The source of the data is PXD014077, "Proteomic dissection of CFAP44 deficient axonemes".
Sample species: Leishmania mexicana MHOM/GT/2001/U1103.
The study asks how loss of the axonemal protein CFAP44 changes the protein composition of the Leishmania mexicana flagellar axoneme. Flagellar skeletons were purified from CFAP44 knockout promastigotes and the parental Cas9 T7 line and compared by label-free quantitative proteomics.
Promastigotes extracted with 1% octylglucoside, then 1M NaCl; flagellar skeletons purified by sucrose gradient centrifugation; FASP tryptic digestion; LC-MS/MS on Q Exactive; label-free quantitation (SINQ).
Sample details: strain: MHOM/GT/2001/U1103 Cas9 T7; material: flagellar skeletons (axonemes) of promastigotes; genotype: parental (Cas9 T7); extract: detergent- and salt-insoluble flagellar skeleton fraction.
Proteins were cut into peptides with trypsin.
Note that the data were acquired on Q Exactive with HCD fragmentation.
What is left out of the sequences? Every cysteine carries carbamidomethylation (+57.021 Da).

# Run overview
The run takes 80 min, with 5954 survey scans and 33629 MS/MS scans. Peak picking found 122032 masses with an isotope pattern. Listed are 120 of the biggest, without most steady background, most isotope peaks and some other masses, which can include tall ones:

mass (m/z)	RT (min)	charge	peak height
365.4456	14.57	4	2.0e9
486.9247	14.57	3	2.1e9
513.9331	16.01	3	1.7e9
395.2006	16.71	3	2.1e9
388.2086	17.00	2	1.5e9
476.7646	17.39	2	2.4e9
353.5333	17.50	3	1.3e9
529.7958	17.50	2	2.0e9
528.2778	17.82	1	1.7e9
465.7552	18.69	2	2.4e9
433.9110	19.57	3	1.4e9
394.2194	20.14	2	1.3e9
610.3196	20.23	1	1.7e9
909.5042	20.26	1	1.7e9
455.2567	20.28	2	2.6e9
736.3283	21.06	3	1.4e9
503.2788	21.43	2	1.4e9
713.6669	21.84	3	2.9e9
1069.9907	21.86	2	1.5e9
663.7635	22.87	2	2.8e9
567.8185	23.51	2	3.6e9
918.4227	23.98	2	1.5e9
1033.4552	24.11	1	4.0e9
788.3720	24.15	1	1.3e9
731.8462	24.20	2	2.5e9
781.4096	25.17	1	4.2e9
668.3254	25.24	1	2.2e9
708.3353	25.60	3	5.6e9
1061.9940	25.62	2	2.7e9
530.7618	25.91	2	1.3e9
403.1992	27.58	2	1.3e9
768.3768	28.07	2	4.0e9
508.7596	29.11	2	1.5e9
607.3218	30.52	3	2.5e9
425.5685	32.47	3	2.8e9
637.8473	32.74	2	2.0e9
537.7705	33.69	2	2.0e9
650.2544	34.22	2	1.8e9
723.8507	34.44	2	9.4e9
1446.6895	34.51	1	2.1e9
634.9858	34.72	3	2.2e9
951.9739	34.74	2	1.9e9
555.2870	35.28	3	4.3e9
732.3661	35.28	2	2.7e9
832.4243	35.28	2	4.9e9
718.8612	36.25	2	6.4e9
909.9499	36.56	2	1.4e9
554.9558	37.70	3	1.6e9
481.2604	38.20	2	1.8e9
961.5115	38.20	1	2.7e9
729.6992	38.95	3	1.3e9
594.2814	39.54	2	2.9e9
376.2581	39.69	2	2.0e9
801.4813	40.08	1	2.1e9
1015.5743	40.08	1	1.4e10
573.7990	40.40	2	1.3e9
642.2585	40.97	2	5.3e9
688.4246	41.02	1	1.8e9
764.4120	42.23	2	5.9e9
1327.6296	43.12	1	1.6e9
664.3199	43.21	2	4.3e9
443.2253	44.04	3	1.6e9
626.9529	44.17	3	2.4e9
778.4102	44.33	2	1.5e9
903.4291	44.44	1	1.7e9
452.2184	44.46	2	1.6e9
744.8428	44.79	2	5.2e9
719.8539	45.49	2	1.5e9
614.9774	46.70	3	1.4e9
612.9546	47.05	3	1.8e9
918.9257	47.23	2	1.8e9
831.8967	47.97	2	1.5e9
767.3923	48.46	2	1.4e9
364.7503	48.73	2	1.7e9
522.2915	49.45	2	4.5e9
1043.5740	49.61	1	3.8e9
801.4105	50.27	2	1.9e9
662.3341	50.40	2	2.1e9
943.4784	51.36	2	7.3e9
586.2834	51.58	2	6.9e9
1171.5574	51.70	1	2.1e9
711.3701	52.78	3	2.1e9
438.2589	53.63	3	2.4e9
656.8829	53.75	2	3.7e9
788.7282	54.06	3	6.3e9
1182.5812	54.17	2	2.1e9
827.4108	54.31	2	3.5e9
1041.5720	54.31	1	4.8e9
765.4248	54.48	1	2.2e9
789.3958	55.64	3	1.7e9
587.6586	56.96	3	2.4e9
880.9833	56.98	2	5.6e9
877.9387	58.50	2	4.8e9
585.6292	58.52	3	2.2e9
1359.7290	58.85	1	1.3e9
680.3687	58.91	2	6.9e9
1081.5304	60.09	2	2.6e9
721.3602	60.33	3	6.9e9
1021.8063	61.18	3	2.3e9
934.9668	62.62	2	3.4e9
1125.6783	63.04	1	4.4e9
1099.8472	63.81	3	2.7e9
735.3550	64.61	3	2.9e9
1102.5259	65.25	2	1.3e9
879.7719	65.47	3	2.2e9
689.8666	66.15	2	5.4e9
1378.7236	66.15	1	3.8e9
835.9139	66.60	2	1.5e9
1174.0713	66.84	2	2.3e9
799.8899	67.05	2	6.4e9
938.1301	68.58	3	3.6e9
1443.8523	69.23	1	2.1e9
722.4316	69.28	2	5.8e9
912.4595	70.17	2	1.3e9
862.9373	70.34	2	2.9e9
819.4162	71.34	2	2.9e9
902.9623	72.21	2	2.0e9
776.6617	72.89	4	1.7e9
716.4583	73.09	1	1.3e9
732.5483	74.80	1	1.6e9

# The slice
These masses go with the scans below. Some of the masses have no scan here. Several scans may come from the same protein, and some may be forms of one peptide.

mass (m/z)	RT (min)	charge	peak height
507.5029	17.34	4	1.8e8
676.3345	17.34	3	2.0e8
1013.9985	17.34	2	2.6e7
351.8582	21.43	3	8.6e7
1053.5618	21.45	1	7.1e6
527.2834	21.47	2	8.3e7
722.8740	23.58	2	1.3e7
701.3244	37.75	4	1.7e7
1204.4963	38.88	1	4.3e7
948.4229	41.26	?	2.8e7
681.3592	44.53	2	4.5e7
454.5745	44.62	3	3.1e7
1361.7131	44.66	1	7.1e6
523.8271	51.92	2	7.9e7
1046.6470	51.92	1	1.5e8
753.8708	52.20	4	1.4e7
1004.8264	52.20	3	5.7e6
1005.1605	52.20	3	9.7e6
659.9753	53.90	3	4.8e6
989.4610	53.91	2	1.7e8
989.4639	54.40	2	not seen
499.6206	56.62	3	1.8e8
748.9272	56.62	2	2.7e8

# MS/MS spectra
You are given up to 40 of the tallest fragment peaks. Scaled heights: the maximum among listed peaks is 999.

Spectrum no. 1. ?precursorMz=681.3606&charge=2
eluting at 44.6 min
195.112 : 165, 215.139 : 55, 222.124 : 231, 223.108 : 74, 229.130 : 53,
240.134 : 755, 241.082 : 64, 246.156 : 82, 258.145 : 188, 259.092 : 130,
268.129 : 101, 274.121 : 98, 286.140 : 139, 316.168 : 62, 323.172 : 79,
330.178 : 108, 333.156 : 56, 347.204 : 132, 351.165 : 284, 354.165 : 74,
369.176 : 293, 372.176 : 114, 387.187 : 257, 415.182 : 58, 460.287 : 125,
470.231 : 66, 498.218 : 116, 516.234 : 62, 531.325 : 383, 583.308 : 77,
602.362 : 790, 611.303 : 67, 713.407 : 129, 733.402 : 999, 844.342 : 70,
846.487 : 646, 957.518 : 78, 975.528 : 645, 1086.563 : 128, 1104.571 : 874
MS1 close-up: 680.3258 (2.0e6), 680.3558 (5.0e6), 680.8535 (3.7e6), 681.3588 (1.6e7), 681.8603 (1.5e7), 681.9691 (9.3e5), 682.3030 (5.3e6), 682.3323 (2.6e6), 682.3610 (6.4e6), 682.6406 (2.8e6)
Rank 1: EKEELMAALTAR [secure]
Ion assignments:
215.139 → internal LT
229.130 → y(2)-NH3+
240.134 → b(2)-H2O+
241.082 → internal EE-H2O
246.156 → y(2)+
258.145 → b(2)+
259.092 → internal EE
274.121 → internal MAA
316.168 → internal LMA
330.178 → y(3)-NH3+
347.204 → y(3)+
354.165 → internal EEL-H2O
369.176 → b(3)-H2O+
372.176 → internal EEL
387.187 → b(3)+
460.287 → y(4)+
498.218 → b(4)-H2O+
516.234 → b(4)+
531.325 → y(5)+
602.362 → y(6)+
611.303 → b(5)-H2O+
733.402 → y(7)+
846.487 → y(8)+
957.518 → y(9)-H2O+
975.528 → y(9)+
1086.563 → y(10)-H2O+
1104.571 → y(10)+

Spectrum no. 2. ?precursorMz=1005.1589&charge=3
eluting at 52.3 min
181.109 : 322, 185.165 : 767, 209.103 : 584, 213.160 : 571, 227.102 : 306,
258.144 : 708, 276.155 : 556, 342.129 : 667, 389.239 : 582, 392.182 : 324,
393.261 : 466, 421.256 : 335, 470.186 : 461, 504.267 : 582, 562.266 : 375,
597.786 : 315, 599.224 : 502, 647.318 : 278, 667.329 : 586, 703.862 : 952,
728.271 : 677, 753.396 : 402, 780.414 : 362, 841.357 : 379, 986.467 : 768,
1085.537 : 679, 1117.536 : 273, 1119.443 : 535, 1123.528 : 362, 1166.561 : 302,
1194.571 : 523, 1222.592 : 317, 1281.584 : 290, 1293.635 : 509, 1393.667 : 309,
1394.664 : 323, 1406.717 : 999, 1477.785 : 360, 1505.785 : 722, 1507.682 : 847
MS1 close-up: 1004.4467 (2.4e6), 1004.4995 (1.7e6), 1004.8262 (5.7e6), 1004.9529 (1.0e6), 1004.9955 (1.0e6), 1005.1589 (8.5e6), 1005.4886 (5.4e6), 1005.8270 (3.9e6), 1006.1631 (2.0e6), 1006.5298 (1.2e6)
Rank 1: IVAHGWSQRELEVPEDQEELYDIEK as its M+1 isotope [probable] / IVAHGWSQREELVPEDQEELYDIEK as its M+1 isotope [outside chance]
Ion assignments under the best match:
181.109 → internal AH-CO
185.165 → a(2)+
209.103 → internal AH
213.160 → b(2)+
227.102 → internal PE
258.144 → y(2)-H2O+
276.155 → y(2)+
342.129 → internal PED
389.239 → y(3)+
392.182 → internal LYD
393.261 → a(4)+
421.256 → b(4)+
470.186 → internal PEDQ
504.267 → y(4)+
667.329 → y(5)+
703.862 → b(12)++
728.271 → internal PEDQEE
753.396 → b(13)++
780.414 → y(6)+
1166.561 → y(9)+
1281.584 → y(10)+
1406.717 → b(12)+
1477.785 → a(13)+
1505.785 → b(13)+
1507.682 → y(12)+

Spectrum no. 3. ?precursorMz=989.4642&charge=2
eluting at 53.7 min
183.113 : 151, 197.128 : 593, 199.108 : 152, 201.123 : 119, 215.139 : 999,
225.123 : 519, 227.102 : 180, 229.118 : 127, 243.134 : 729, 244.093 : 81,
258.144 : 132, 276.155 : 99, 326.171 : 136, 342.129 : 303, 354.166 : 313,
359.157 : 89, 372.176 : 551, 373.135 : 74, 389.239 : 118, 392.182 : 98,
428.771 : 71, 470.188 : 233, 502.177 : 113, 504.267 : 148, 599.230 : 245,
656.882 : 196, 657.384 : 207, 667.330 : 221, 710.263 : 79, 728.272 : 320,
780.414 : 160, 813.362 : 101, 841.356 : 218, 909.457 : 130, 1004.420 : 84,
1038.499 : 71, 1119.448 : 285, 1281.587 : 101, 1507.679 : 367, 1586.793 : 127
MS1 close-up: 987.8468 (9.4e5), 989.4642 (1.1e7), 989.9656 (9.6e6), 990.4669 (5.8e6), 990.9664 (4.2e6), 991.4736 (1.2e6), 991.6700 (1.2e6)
Rank 1: ELEVPEDQEELYDIEK [secure]
Ion assignments:
197.128 → internal VP
199.108 → internal PE-CO
201.123 → internal EV-CO
215.139 → a(2)+
225.123 → b(2)-H2O+
227.102 → internal PE
229.118 → internal EV
243.134 → b(2)+
244.093 → internal DQ
258.144 → y(2)-H2O+
276.155 → y(2)+
326.171 → internal EVP
342.129 → internal PED
354.166 → b(3)-H2O+
372.176 → b(3)+
373.135 → internal EDQ
389.239 → y(3)+
392.182 → internal LYD
470.188 → internal PEDQ
502.177 → internal EDQE
504.267 → y(4)+
599.230 → internal PEDQE
667.330 → y(5)+
728.272 → internal PEDQEE
780.414 → y(6)+
909.457 → y(7)+
1038.499 → y(8)+
1281.587 → y(10)+
1507.679 → y(12)+

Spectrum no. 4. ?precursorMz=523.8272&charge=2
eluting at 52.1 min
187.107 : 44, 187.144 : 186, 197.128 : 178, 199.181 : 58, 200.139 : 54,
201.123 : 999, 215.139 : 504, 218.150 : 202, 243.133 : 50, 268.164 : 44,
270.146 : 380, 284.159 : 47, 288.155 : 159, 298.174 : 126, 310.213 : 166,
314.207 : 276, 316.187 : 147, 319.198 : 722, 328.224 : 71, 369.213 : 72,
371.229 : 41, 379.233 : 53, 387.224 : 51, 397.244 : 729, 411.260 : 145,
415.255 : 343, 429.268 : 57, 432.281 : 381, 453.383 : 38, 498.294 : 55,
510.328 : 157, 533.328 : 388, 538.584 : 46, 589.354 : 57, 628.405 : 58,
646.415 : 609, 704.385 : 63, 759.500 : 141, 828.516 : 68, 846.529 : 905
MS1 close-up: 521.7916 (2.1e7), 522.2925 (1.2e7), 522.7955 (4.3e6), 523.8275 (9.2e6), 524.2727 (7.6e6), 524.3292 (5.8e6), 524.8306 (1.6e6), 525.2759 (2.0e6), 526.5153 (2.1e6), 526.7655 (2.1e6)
Rank 1: TVSILTITAK [secure]
Ion assignments:
187.107 → internal VS
187.144 → internal LT-CO
197.128 → internal LT-H2O
200.139 → y(2)-H2O+
201.123 → b(2)+
215.139 → internal LT
218.150 → y(2)+
270.146 → b(3)-H2O+
288.155 → b(3)+
298.174 → internal TIT-H2O
310.213 → internal ILT-H2O
314.207 → internal SIL
316.187 → internal TIT
319.198 → y(3)+
328.224 → internal ILT
387.224 → internal TITA
415.255 → y(4)-NH3+
429.268 → internal LTIT
432.281 → y(4)+
533.328 → y(5)+
628.405 → y(6)-H2O+
646.415 → y(6)+
759.500 → y(7)+
828.516 → y(8)-H2O+
846.529 → y(8)+

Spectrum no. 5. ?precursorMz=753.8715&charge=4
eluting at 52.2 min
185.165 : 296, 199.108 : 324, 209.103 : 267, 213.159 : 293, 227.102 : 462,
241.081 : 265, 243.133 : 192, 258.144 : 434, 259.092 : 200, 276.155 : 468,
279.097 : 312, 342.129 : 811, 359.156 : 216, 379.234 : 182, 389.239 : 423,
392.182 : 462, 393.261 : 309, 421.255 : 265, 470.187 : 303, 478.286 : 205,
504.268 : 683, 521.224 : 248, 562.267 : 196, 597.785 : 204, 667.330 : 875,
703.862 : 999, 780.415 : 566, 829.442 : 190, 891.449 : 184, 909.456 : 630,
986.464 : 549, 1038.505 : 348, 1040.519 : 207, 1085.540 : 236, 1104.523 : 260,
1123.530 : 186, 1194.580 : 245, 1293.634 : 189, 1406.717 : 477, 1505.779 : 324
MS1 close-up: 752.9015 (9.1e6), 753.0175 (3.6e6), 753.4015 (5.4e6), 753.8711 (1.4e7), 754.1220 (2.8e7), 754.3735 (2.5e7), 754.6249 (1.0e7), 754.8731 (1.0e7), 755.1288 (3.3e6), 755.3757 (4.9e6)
Compared with scan 3, the neutral mass is about 1034.54 Da heavier. Recurring here: scan 3's y(2)+, y(3)+, y(4)+, y(5)+, y(6)+, y(7)+ and y(8)+. Shifted by that mass: that scan's b(3)+ to 1406.717 (b(12)+ here).
Rank 1: IVAHGWSQRELEVPEDQEELYDIEK [secure]
Ion assignments:
185.165 → a(2)+
199.108 → internal PE-CO
209.103 → internal AH
213.159 → b(2)+
227.102 → internal PE
241.081 → internal EE-H2O
243.133 → internal EL
258.144 → y(2)-H2O+
259.092 → internal EE
276.155 → y(2)+
279.097 → internal YD
342.129 → internal PED
389.239 → y(3)+
392.182 → internal LYD
393.261 → a(4)+
421.255 → b(4)+
470.187 → internal PEDQ
504.268 → y(4)+
521.224 → internal ELYD
667.330 → y(5)+
703.862 → b(12)++
780.415 → y(6)+
891.449 → y(7)-H2O+
909.456 → y(7)+
1038.505 → y(8)+
1406.717 → b(12)+
1505.779 → b(13)+

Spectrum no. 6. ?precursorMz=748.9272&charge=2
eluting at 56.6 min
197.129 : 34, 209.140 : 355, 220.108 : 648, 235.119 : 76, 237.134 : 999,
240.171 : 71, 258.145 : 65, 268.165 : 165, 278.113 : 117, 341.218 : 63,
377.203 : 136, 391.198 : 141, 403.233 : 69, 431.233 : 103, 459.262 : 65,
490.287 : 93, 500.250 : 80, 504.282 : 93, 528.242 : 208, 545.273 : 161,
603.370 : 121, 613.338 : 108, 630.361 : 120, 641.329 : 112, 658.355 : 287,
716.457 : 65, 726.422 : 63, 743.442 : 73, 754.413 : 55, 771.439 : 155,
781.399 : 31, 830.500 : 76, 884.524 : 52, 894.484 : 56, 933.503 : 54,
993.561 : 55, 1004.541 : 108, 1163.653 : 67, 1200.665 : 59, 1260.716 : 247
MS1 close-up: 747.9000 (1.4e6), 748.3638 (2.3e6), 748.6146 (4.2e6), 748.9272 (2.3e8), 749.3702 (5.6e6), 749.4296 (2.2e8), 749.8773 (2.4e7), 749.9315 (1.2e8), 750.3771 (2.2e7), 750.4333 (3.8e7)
Rank 1: VHPGIYNLLLTEK [secure]
Ion assignments:
209.140 → a(2)+
235.119 → internal HP
237.134 → b(2)+
258.145 → y(2)-H2O+
268.165 → internal PGI
278.113 → internal YN
341.218 → internal NLL
377.203 → y(3)+
391.198 → internal IYN
490.287 → y(4)+
504.282 → b(9)++
545.273 → internal PGIYN
603.370 → y(5)+
658.355 → internal PGIYNL
716.457 → y(6)+
781.399 → b(7)+
830.500 → y(7)+
894.484 → b(8)+
993.561 → y(8)+
1260.716 → y(11)+

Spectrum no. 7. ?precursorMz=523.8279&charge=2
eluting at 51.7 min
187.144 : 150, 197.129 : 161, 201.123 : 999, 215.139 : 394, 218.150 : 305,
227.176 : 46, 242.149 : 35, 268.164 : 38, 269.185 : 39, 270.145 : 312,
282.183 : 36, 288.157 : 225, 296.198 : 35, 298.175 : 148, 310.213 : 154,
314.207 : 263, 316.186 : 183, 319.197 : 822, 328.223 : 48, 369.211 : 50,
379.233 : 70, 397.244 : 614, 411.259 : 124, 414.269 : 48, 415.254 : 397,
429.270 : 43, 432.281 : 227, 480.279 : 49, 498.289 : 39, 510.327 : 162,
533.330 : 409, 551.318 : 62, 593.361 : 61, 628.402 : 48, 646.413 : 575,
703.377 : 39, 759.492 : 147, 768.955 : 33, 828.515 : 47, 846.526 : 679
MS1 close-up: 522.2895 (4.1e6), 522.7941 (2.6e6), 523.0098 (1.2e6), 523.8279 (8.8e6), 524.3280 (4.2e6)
The same precursor as scan 4 and at about the same time. Shared peaks include scan 4's b(3)+, y(2)+, y(3)+, y(4)+, y(5)+, y(6)+, y(7)+ and y(8)+.
Rank 1: TVSILTITAK [secure]
Ion assignments:
187.144 → internal LT-CO
197.129 → internal LT-H2O
201.123 → b(2)+
215.139 → internal LT
218.150 → y(2)+
227.176 → internal IL
270.145 → b(3)-H2O+
288.157 → b(3)+
296.198 → internal SIL-H2O
298.175 → internal TIT-H2O
310.213 → internal ILT-H2O
314.207 → internal SIL
316.186 → internal TIT
319.197 → y(3)+
328.223 → internal ILT
414.269 → y(4)-H2O+
415.254 → y(4)-NH3+
429.270 → internal LTIT
432.281 → y(4)+
533.330 → y(5)+
628.402 → y(6)-H2O+
646.413 → y(6)+
759.492 → y(7)+
828.515 → y(8)-H2O+
846.526 → y(8)+

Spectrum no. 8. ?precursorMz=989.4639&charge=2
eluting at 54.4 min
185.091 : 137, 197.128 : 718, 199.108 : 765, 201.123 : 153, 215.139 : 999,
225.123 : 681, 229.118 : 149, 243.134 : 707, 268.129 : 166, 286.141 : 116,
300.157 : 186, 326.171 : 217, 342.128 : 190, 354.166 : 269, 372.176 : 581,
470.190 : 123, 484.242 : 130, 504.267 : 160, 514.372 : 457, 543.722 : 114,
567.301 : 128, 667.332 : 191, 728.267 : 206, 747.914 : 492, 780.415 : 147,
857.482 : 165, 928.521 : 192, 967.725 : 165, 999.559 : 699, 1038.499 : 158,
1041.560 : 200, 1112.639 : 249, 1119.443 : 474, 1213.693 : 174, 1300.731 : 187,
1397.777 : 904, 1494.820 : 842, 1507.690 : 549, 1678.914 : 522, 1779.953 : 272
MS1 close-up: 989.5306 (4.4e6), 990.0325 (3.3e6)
The same precursor as scan 3. Recurring here: that scan's b(2)+, b(3)+, y(4)+, y(5)+, y(6)+, y(8)+ and y(12)+.
Rank 1: ELEVPEDQEELYDIEK [probable]
Ion assignments:
215.139 → a(2)+
225.123 → b(2)-H2O+
243.134 → b(2)+
326.171 → internal EVP
342.128 → internal PED
354.166 → b(3)-H2O+
372.176 → b(3)+
470.190 → internal PEDQ
504.267 → y(4)+
667.332 → y(5)+
780.415 → y(6)+
1038.499 → y(8)+
1507.690 → y(12)+
Probably co-isolated: TPTPSPPSTIAANNDLILR, 2+, precursor 989.53. Ions: b(2)+ 199.108, b(3)+ 300.157, b(5)+ 484.242, y(4)+ 514.372, y(7)+ 857.482, y(8)+ 928.521, y(9)+ 999.559, y(10)+ 1112.639, y(11)+ 1213.693, y(12)+ 1300.731, y(13)+ 1397.777, y(14)+ 1494.820, y(16)+ 1678.914, y(17)+ 1779.953

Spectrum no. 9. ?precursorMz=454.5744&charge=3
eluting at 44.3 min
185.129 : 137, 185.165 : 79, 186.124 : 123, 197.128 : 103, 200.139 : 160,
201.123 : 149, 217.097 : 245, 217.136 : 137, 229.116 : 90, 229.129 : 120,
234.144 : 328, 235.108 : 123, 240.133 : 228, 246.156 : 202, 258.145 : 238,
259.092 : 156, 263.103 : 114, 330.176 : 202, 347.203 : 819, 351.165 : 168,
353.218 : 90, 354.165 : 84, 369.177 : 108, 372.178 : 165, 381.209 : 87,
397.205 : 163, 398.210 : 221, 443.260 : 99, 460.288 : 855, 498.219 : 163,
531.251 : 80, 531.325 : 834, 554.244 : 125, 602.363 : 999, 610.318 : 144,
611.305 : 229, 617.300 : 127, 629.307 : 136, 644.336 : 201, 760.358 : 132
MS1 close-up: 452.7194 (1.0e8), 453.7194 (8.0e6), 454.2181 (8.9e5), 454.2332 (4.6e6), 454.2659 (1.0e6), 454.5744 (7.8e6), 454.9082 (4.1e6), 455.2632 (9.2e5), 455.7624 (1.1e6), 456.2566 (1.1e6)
Same neutral mass as scan 1, in a different charge state and at about the same time. Shared peaks include scan 1's b(2)+, y(2)+, y(3)+, y(4)+, y(5)+ and y(6)+.
Rank 1: EKEELMAALTAR [secure]
Ion assignments:
185.129 → internal AL
229.129 → y(2)-NH3+
240.133 → b(2)-H2O+
246.156 → y(2)+
258.145 → b(2)+
259.092 → internal EE
330.176 → y(3)-NH3+
347.203 → y(3)+
354.165 → internal EEL-H2O
369.177 → b(3)-H2O+
372.178 → internal EEL
443.260 → y(4)-NH3+
460.288 → y(4)+
498.219 → b(4)-H2O+
531.325 → y(5)+
602.363 → y(6)+
611.305 → b(5)-H2O+
629.307 → b(5)+
760.358 → b(6)+

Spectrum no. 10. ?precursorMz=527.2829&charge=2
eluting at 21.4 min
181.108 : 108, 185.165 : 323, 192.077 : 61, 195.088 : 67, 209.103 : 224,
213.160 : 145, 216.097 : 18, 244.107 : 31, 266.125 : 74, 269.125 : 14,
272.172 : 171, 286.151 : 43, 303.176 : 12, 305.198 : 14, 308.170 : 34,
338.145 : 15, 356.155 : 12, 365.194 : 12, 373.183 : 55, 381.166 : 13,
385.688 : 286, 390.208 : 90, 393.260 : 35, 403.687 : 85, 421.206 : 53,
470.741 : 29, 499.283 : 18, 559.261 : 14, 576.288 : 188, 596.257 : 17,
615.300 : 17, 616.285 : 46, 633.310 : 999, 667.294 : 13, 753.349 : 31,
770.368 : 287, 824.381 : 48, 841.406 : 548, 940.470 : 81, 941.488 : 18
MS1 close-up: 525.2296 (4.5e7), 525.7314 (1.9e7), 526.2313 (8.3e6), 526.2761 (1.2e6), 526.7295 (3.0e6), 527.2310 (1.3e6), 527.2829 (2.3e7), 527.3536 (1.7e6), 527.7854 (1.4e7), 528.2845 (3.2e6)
Rank 1: IVAHGWSQR [secure]
Ion assignments:
181.108 → internal AH-CO
185.165 → a(2)+
195.088 → internal HG
209.103 → internal AH
213.160 → b(2)+
216.097 → internal SQ
244.107 → internal GW
266.125 → internal AHG
286.151 → y(2)-NH3+
303.176 → y(2)+
308.170 → internal VAH
365.194 → internal VAHG
373.183 → y(3)-NH3+
381.166 → internal HGW
385.688 → y(6)++
390.208 → y(3)+
421.206 → y(7)++
470.741 → y(8)++
559.261 → y(4)-NH3+
576.288 → y(4)+
615.300 → y(5)-H2O+
616.285 → y(5)-NH3+
633.310 → y(5)+
753.349 → y(6)-NH3+
770.368 → y(6)+
824.381 → y(7)-NH3+
841.406 → y(7)+
940.470 → y(8)+

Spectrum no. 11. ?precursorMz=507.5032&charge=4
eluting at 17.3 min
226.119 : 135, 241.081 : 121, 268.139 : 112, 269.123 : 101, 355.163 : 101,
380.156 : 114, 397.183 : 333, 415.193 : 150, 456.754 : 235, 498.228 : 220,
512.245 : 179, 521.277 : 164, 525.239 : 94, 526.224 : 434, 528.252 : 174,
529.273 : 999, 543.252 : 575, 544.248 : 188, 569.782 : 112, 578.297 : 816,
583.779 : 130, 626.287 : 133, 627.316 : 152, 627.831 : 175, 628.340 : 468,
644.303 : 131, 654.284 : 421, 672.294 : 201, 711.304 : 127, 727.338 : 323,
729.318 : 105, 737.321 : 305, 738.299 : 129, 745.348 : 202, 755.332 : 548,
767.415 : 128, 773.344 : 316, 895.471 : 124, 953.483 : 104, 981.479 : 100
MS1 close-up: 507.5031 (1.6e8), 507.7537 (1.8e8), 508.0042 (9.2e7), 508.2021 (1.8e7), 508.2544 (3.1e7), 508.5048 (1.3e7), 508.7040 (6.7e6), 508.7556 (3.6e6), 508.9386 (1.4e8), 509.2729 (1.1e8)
Rank 1: EEREQTVNEQRVPQER [secure]
Ion assignments:
226.119 → internal PQ
241.081 → b(2)-H2O+
355.163 → internal PQE
397.183 → b(3)-H2O+
415.193 → b(3)+
456.754 → y(7)++
512.245 → y(4)-NH3+
521.277 → y(8)++
526.224 → b(4)-H2O+
528.252 → internal NEQR
529.273 → y(4)+
543.252 → internal EREQ
569.782 → y(9)-NH3++
578.297 → y(9)++
627.831 → y(10)++
628.340 → y(5)+
644.303 → a(5)+
654.284 → b(5)-H2O+
672.294 → b(5)+
745.348 → a(6)+
755.332 → b(6)-H2O+
767.415 → y(6)-NH3+
773.344 → b(6)+
895.471 → y(7)-NH3+

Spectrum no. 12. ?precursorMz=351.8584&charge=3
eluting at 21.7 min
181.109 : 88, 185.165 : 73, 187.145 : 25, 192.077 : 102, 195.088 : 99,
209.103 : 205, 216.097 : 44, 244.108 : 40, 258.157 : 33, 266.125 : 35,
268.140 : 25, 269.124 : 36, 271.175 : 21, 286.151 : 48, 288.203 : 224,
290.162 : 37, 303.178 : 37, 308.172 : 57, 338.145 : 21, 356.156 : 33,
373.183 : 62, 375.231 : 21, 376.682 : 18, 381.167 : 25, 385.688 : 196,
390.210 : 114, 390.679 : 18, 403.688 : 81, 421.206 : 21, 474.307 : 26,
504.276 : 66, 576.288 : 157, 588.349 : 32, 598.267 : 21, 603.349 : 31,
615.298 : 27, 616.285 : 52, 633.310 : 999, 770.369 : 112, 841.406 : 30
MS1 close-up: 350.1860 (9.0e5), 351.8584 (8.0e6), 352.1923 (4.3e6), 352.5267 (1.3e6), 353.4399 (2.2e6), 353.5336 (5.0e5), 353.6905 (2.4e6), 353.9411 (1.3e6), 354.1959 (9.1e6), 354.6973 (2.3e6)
The same neutral mass as scan 10, in a different charge state and at about the same time. Shared peaks include that scan's y(2)+, y(3)+, y(4)+, y(5)+, y(6)+, y(6)++, y(7)+ and y(7)++.
Rank 1: IVAHGWSQR [secure]
Ion assignments:
181.109 → internal AH-CO
185.165 → a(2)+
195.088 → internal HG
209.103 → internal AH
216.097 → internal SQ
244.108 → internal GW
266.125 → internal AHG
286.151 → y(2)-NH3+
303.178 → y(2)+
308.172 → internal VAH
373.183 → y(3)-NH3+
376.682 → y(6)-H2O++
381.167 → internal HGW
385.688 → y(6)++
390.210 → y(3)+
421.206 → y(7)++
576.288 → y(4)+
615.298 → y(5)-H2O+
616.285 → y(5)-NH3+
633.310 → y(5)+
770.369 → y(6)+
841.406 → y(7)+

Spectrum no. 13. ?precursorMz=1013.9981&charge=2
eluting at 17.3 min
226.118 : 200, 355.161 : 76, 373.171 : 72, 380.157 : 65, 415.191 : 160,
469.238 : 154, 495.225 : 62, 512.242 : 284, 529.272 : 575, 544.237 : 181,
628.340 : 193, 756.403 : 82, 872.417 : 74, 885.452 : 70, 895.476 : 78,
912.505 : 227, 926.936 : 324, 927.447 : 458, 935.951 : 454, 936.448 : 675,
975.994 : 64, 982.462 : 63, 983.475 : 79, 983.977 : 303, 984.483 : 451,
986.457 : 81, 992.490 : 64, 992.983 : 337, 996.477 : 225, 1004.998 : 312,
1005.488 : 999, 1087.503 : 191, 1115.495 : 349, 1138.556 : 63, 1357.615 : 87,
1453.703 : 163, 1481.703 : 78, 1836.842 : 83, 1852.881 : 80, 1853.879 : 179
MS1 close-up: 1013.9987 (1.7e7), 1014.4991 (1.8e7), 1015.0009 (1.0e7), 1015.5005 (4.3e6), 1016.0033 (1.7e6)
The same neutral mass as scan 11, at another charge and at about the same time. Shared peaks include that scan's b(3)+, y(4)+ and y(5)+.
Rank 1: EEREQTVNEQRVPQER [secure]
Ion assignments:
226.118 → internal PQ
355.161 → internal PQE
415.191 → b(3)+
512.242 → y(4)-NH3+
529.272 → y(4)+
544.237 → b(4)+
628.340 → y(5)+
872.417 → b(7)+
895.476 → y(7)-NH3+
912.505 → y(7)+
926.936 → b(15)++
986.457 → b(8)+
1004.998 → precursor-H2O++
1005.488 → precursor-NH3++
1087.503 → a(9)+
1115.495 → b(9)+
1138.556 → y(9)-NH3+
1481.703 → b(12)-NH3+
1852.881 → b(15)+

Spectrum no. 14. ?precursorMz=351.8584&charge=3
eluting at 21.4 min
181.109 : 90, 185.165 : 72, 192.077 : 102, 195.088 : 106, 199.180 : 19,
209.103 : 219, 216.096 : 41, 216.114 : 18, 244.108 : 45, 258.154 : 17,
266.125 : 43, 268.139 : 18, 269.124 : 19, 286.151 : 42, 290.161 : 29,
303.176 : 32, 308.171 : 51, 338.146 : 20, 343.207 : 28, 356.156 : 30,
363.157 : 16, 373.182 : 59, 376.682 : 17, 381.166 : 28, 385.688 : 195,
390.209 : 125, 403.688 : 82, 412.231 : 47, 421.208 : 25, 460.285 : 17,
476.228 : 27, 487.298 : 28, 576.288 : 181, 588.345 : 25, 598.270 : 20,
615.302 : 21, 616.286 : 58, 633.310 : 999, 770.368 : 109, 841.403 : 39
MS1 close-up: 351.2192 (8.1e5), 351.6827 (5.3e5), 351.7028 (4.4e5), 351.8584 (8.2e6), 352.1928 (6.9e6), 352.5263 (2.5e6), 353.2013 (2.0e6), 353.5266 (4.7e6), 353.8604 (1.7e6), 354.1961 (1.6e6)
The same precursor as scan 12 and at about the same time. Shared peaks include that scan's y(2)+, y(3)+, y(4)+, y(5)+, y(6)+, y(6)++, y(7)+ and y(7)++.
Rank 1: IVAHGWSQR [secure]
Ion assignments:
181.109 → internal AH-CO
185.165 → a(2)+
195.088 → internal HG
209.103 → internal AH
216.096 → internal SQ
216.114 → internal GW-CO
244.108 → internal GW
266.125 → internal AHG
286.151 → y(2)-NH3+
303.176 → y(2)+
308.171 → internal VAH
373.182 → y(3)-NH3+
376.682 → y(6)-H2O++
381.166 → internal HGW
385.688 → y(6)++
390.209 → y(3)+
421.208 → y(7)++
576.288 → y(4)+
615.302 → y(5)-H2O+
616.286 → y(5)-NH3+
633.310 → y(5)+
770.368 → y(6)+
841.403 → y(7)+

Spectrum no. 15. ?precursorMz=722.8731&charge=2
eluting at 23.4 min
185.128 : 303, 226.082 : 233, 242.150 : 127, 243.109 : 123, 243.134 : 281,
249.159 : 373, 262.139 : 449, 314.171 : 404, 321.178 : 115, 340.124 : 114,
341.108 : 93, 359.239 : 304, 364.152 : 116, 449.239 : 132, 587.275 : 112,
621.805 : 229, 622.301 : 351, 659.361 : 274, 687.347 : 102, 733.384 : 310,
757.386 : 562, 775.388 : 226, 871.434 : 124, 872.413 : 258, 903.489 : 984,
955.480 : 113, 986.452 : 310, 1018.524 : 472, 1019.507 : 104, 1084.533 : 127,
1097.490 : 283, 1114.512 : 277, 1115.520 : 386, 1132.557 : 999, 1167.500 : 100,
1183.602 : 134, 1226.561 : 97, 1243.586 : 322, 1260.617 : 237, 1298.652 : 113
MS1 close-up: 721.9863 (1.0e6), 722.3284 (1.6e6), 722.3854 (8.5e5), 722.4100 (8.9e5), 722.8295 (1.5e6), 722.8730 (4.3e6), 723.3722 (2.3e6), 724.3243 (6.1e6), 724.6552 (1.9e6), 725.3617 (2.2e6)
Rank 1: ALQNN[Deamidated]GLSREVDK [secure]
Ion assignments:
185.128 → b(2)+
242.150 → internal LQ
243.109 → internal QN
262.139 → y(2)+
621.805 → y(11)-H2O++
622.301 → y(11)-NH3++
687.347 → y(12)++
733.384 → y(6)+
903.489 → y(8)+
1018.524 → y(9)+
1084.533 → b(10)+
1115.520 → y(10)-NH3+
1132.557 → y(10)+
1183.602 → b(11)+
1243.586 → y(11)-NH3+
1260.617 → y(11)+

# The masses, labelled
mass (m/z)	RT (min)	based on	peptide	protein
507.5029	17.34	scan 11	EEREQTVNEQRVPQER	Uncharacterized protein (E9B1E2)
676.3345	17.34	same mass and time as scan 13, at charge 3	EEREQTVNEQRVPQER	Uncharacterized protein (E9B1E2)
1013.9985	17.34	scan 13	EEREQTVNEQRVPQER	Uncharacterized protein (E9B1E2)
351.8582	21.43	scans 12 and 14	IVAHGWSQR	Uncharacterized protein (E9B1E2)
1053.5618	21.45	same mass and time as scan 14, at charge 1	IVAHGWSQR	Uncharacterized protein (E9B1E2)
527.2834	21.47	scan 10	IVAHGWSQR	Uncharacterized protein (E9B1E2)
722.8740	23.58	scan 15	ALQNN[Deamidated]GLSREVDK	Uncharacterized protein (E9B1E2)
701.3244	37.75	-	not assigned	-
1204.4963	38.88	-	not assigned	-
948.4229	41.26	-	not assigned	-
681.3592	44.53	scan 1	EKEELMAALTAR	Uncharacterized protein (E9B1E2)
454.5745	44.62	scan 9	EKEELMAALTAR	Uncharacterized protein (E9B1E2)
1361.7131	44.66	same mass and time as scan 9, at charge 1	EKEELMAALTAR	Uncharacterized protein (E9B1E2)
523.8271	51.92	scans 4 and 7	TVSILTITAK	Uncharacterized protein (E9B1E2)
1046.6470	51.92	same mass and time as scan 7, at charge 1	TVSILTITAK	Uncharacterized protein (E9B1E2)
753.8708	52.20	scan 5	IVAHGWSQRELEVPEDQEELYDIEK	Uncharacterized protein (E9B1E2)
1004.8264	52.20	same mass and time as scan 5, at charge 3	IVAHGWSQRELEVPEDQEELYDIEK	Uncharacterized protein (E9B1E2)
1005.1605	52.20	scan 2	IVAHGWSQRELEVPEDQEELYDIEK as its M+1 isotope	Uncharacterized protein (E9B1E2)
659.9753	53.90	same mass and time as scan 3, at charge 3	ELEVPEDQEELYDIEK	Uncharacterized protein (E9B1E2)
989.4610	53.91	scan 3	ELEVPEDQEELYDIEK	Uncharacterized protein (E9B1E2)
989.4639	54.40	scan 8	ELEVPEDQEELYDIEK	Uncharacterized protein (E9B1E2)
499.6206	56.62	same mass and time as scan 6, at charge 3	VHPGIYNLLLTEK	Uncharacterized protein (E9B1E2)
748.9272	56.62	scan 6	VHPGIYNLLLTEK	Uncharacterized protein (E9B1E2)

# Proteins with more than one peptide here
- Scans 1, 2, 3, 4, 5, 6, 7, 8, 9, 10, 11, 12, 13, 14 and 15: 8 peptides of Uncharacterized protein (LMXM_29_3680, E9B1E2). These scans cover residues 259-274, 296-333, 341-353 and 359-380 of its 442 residues.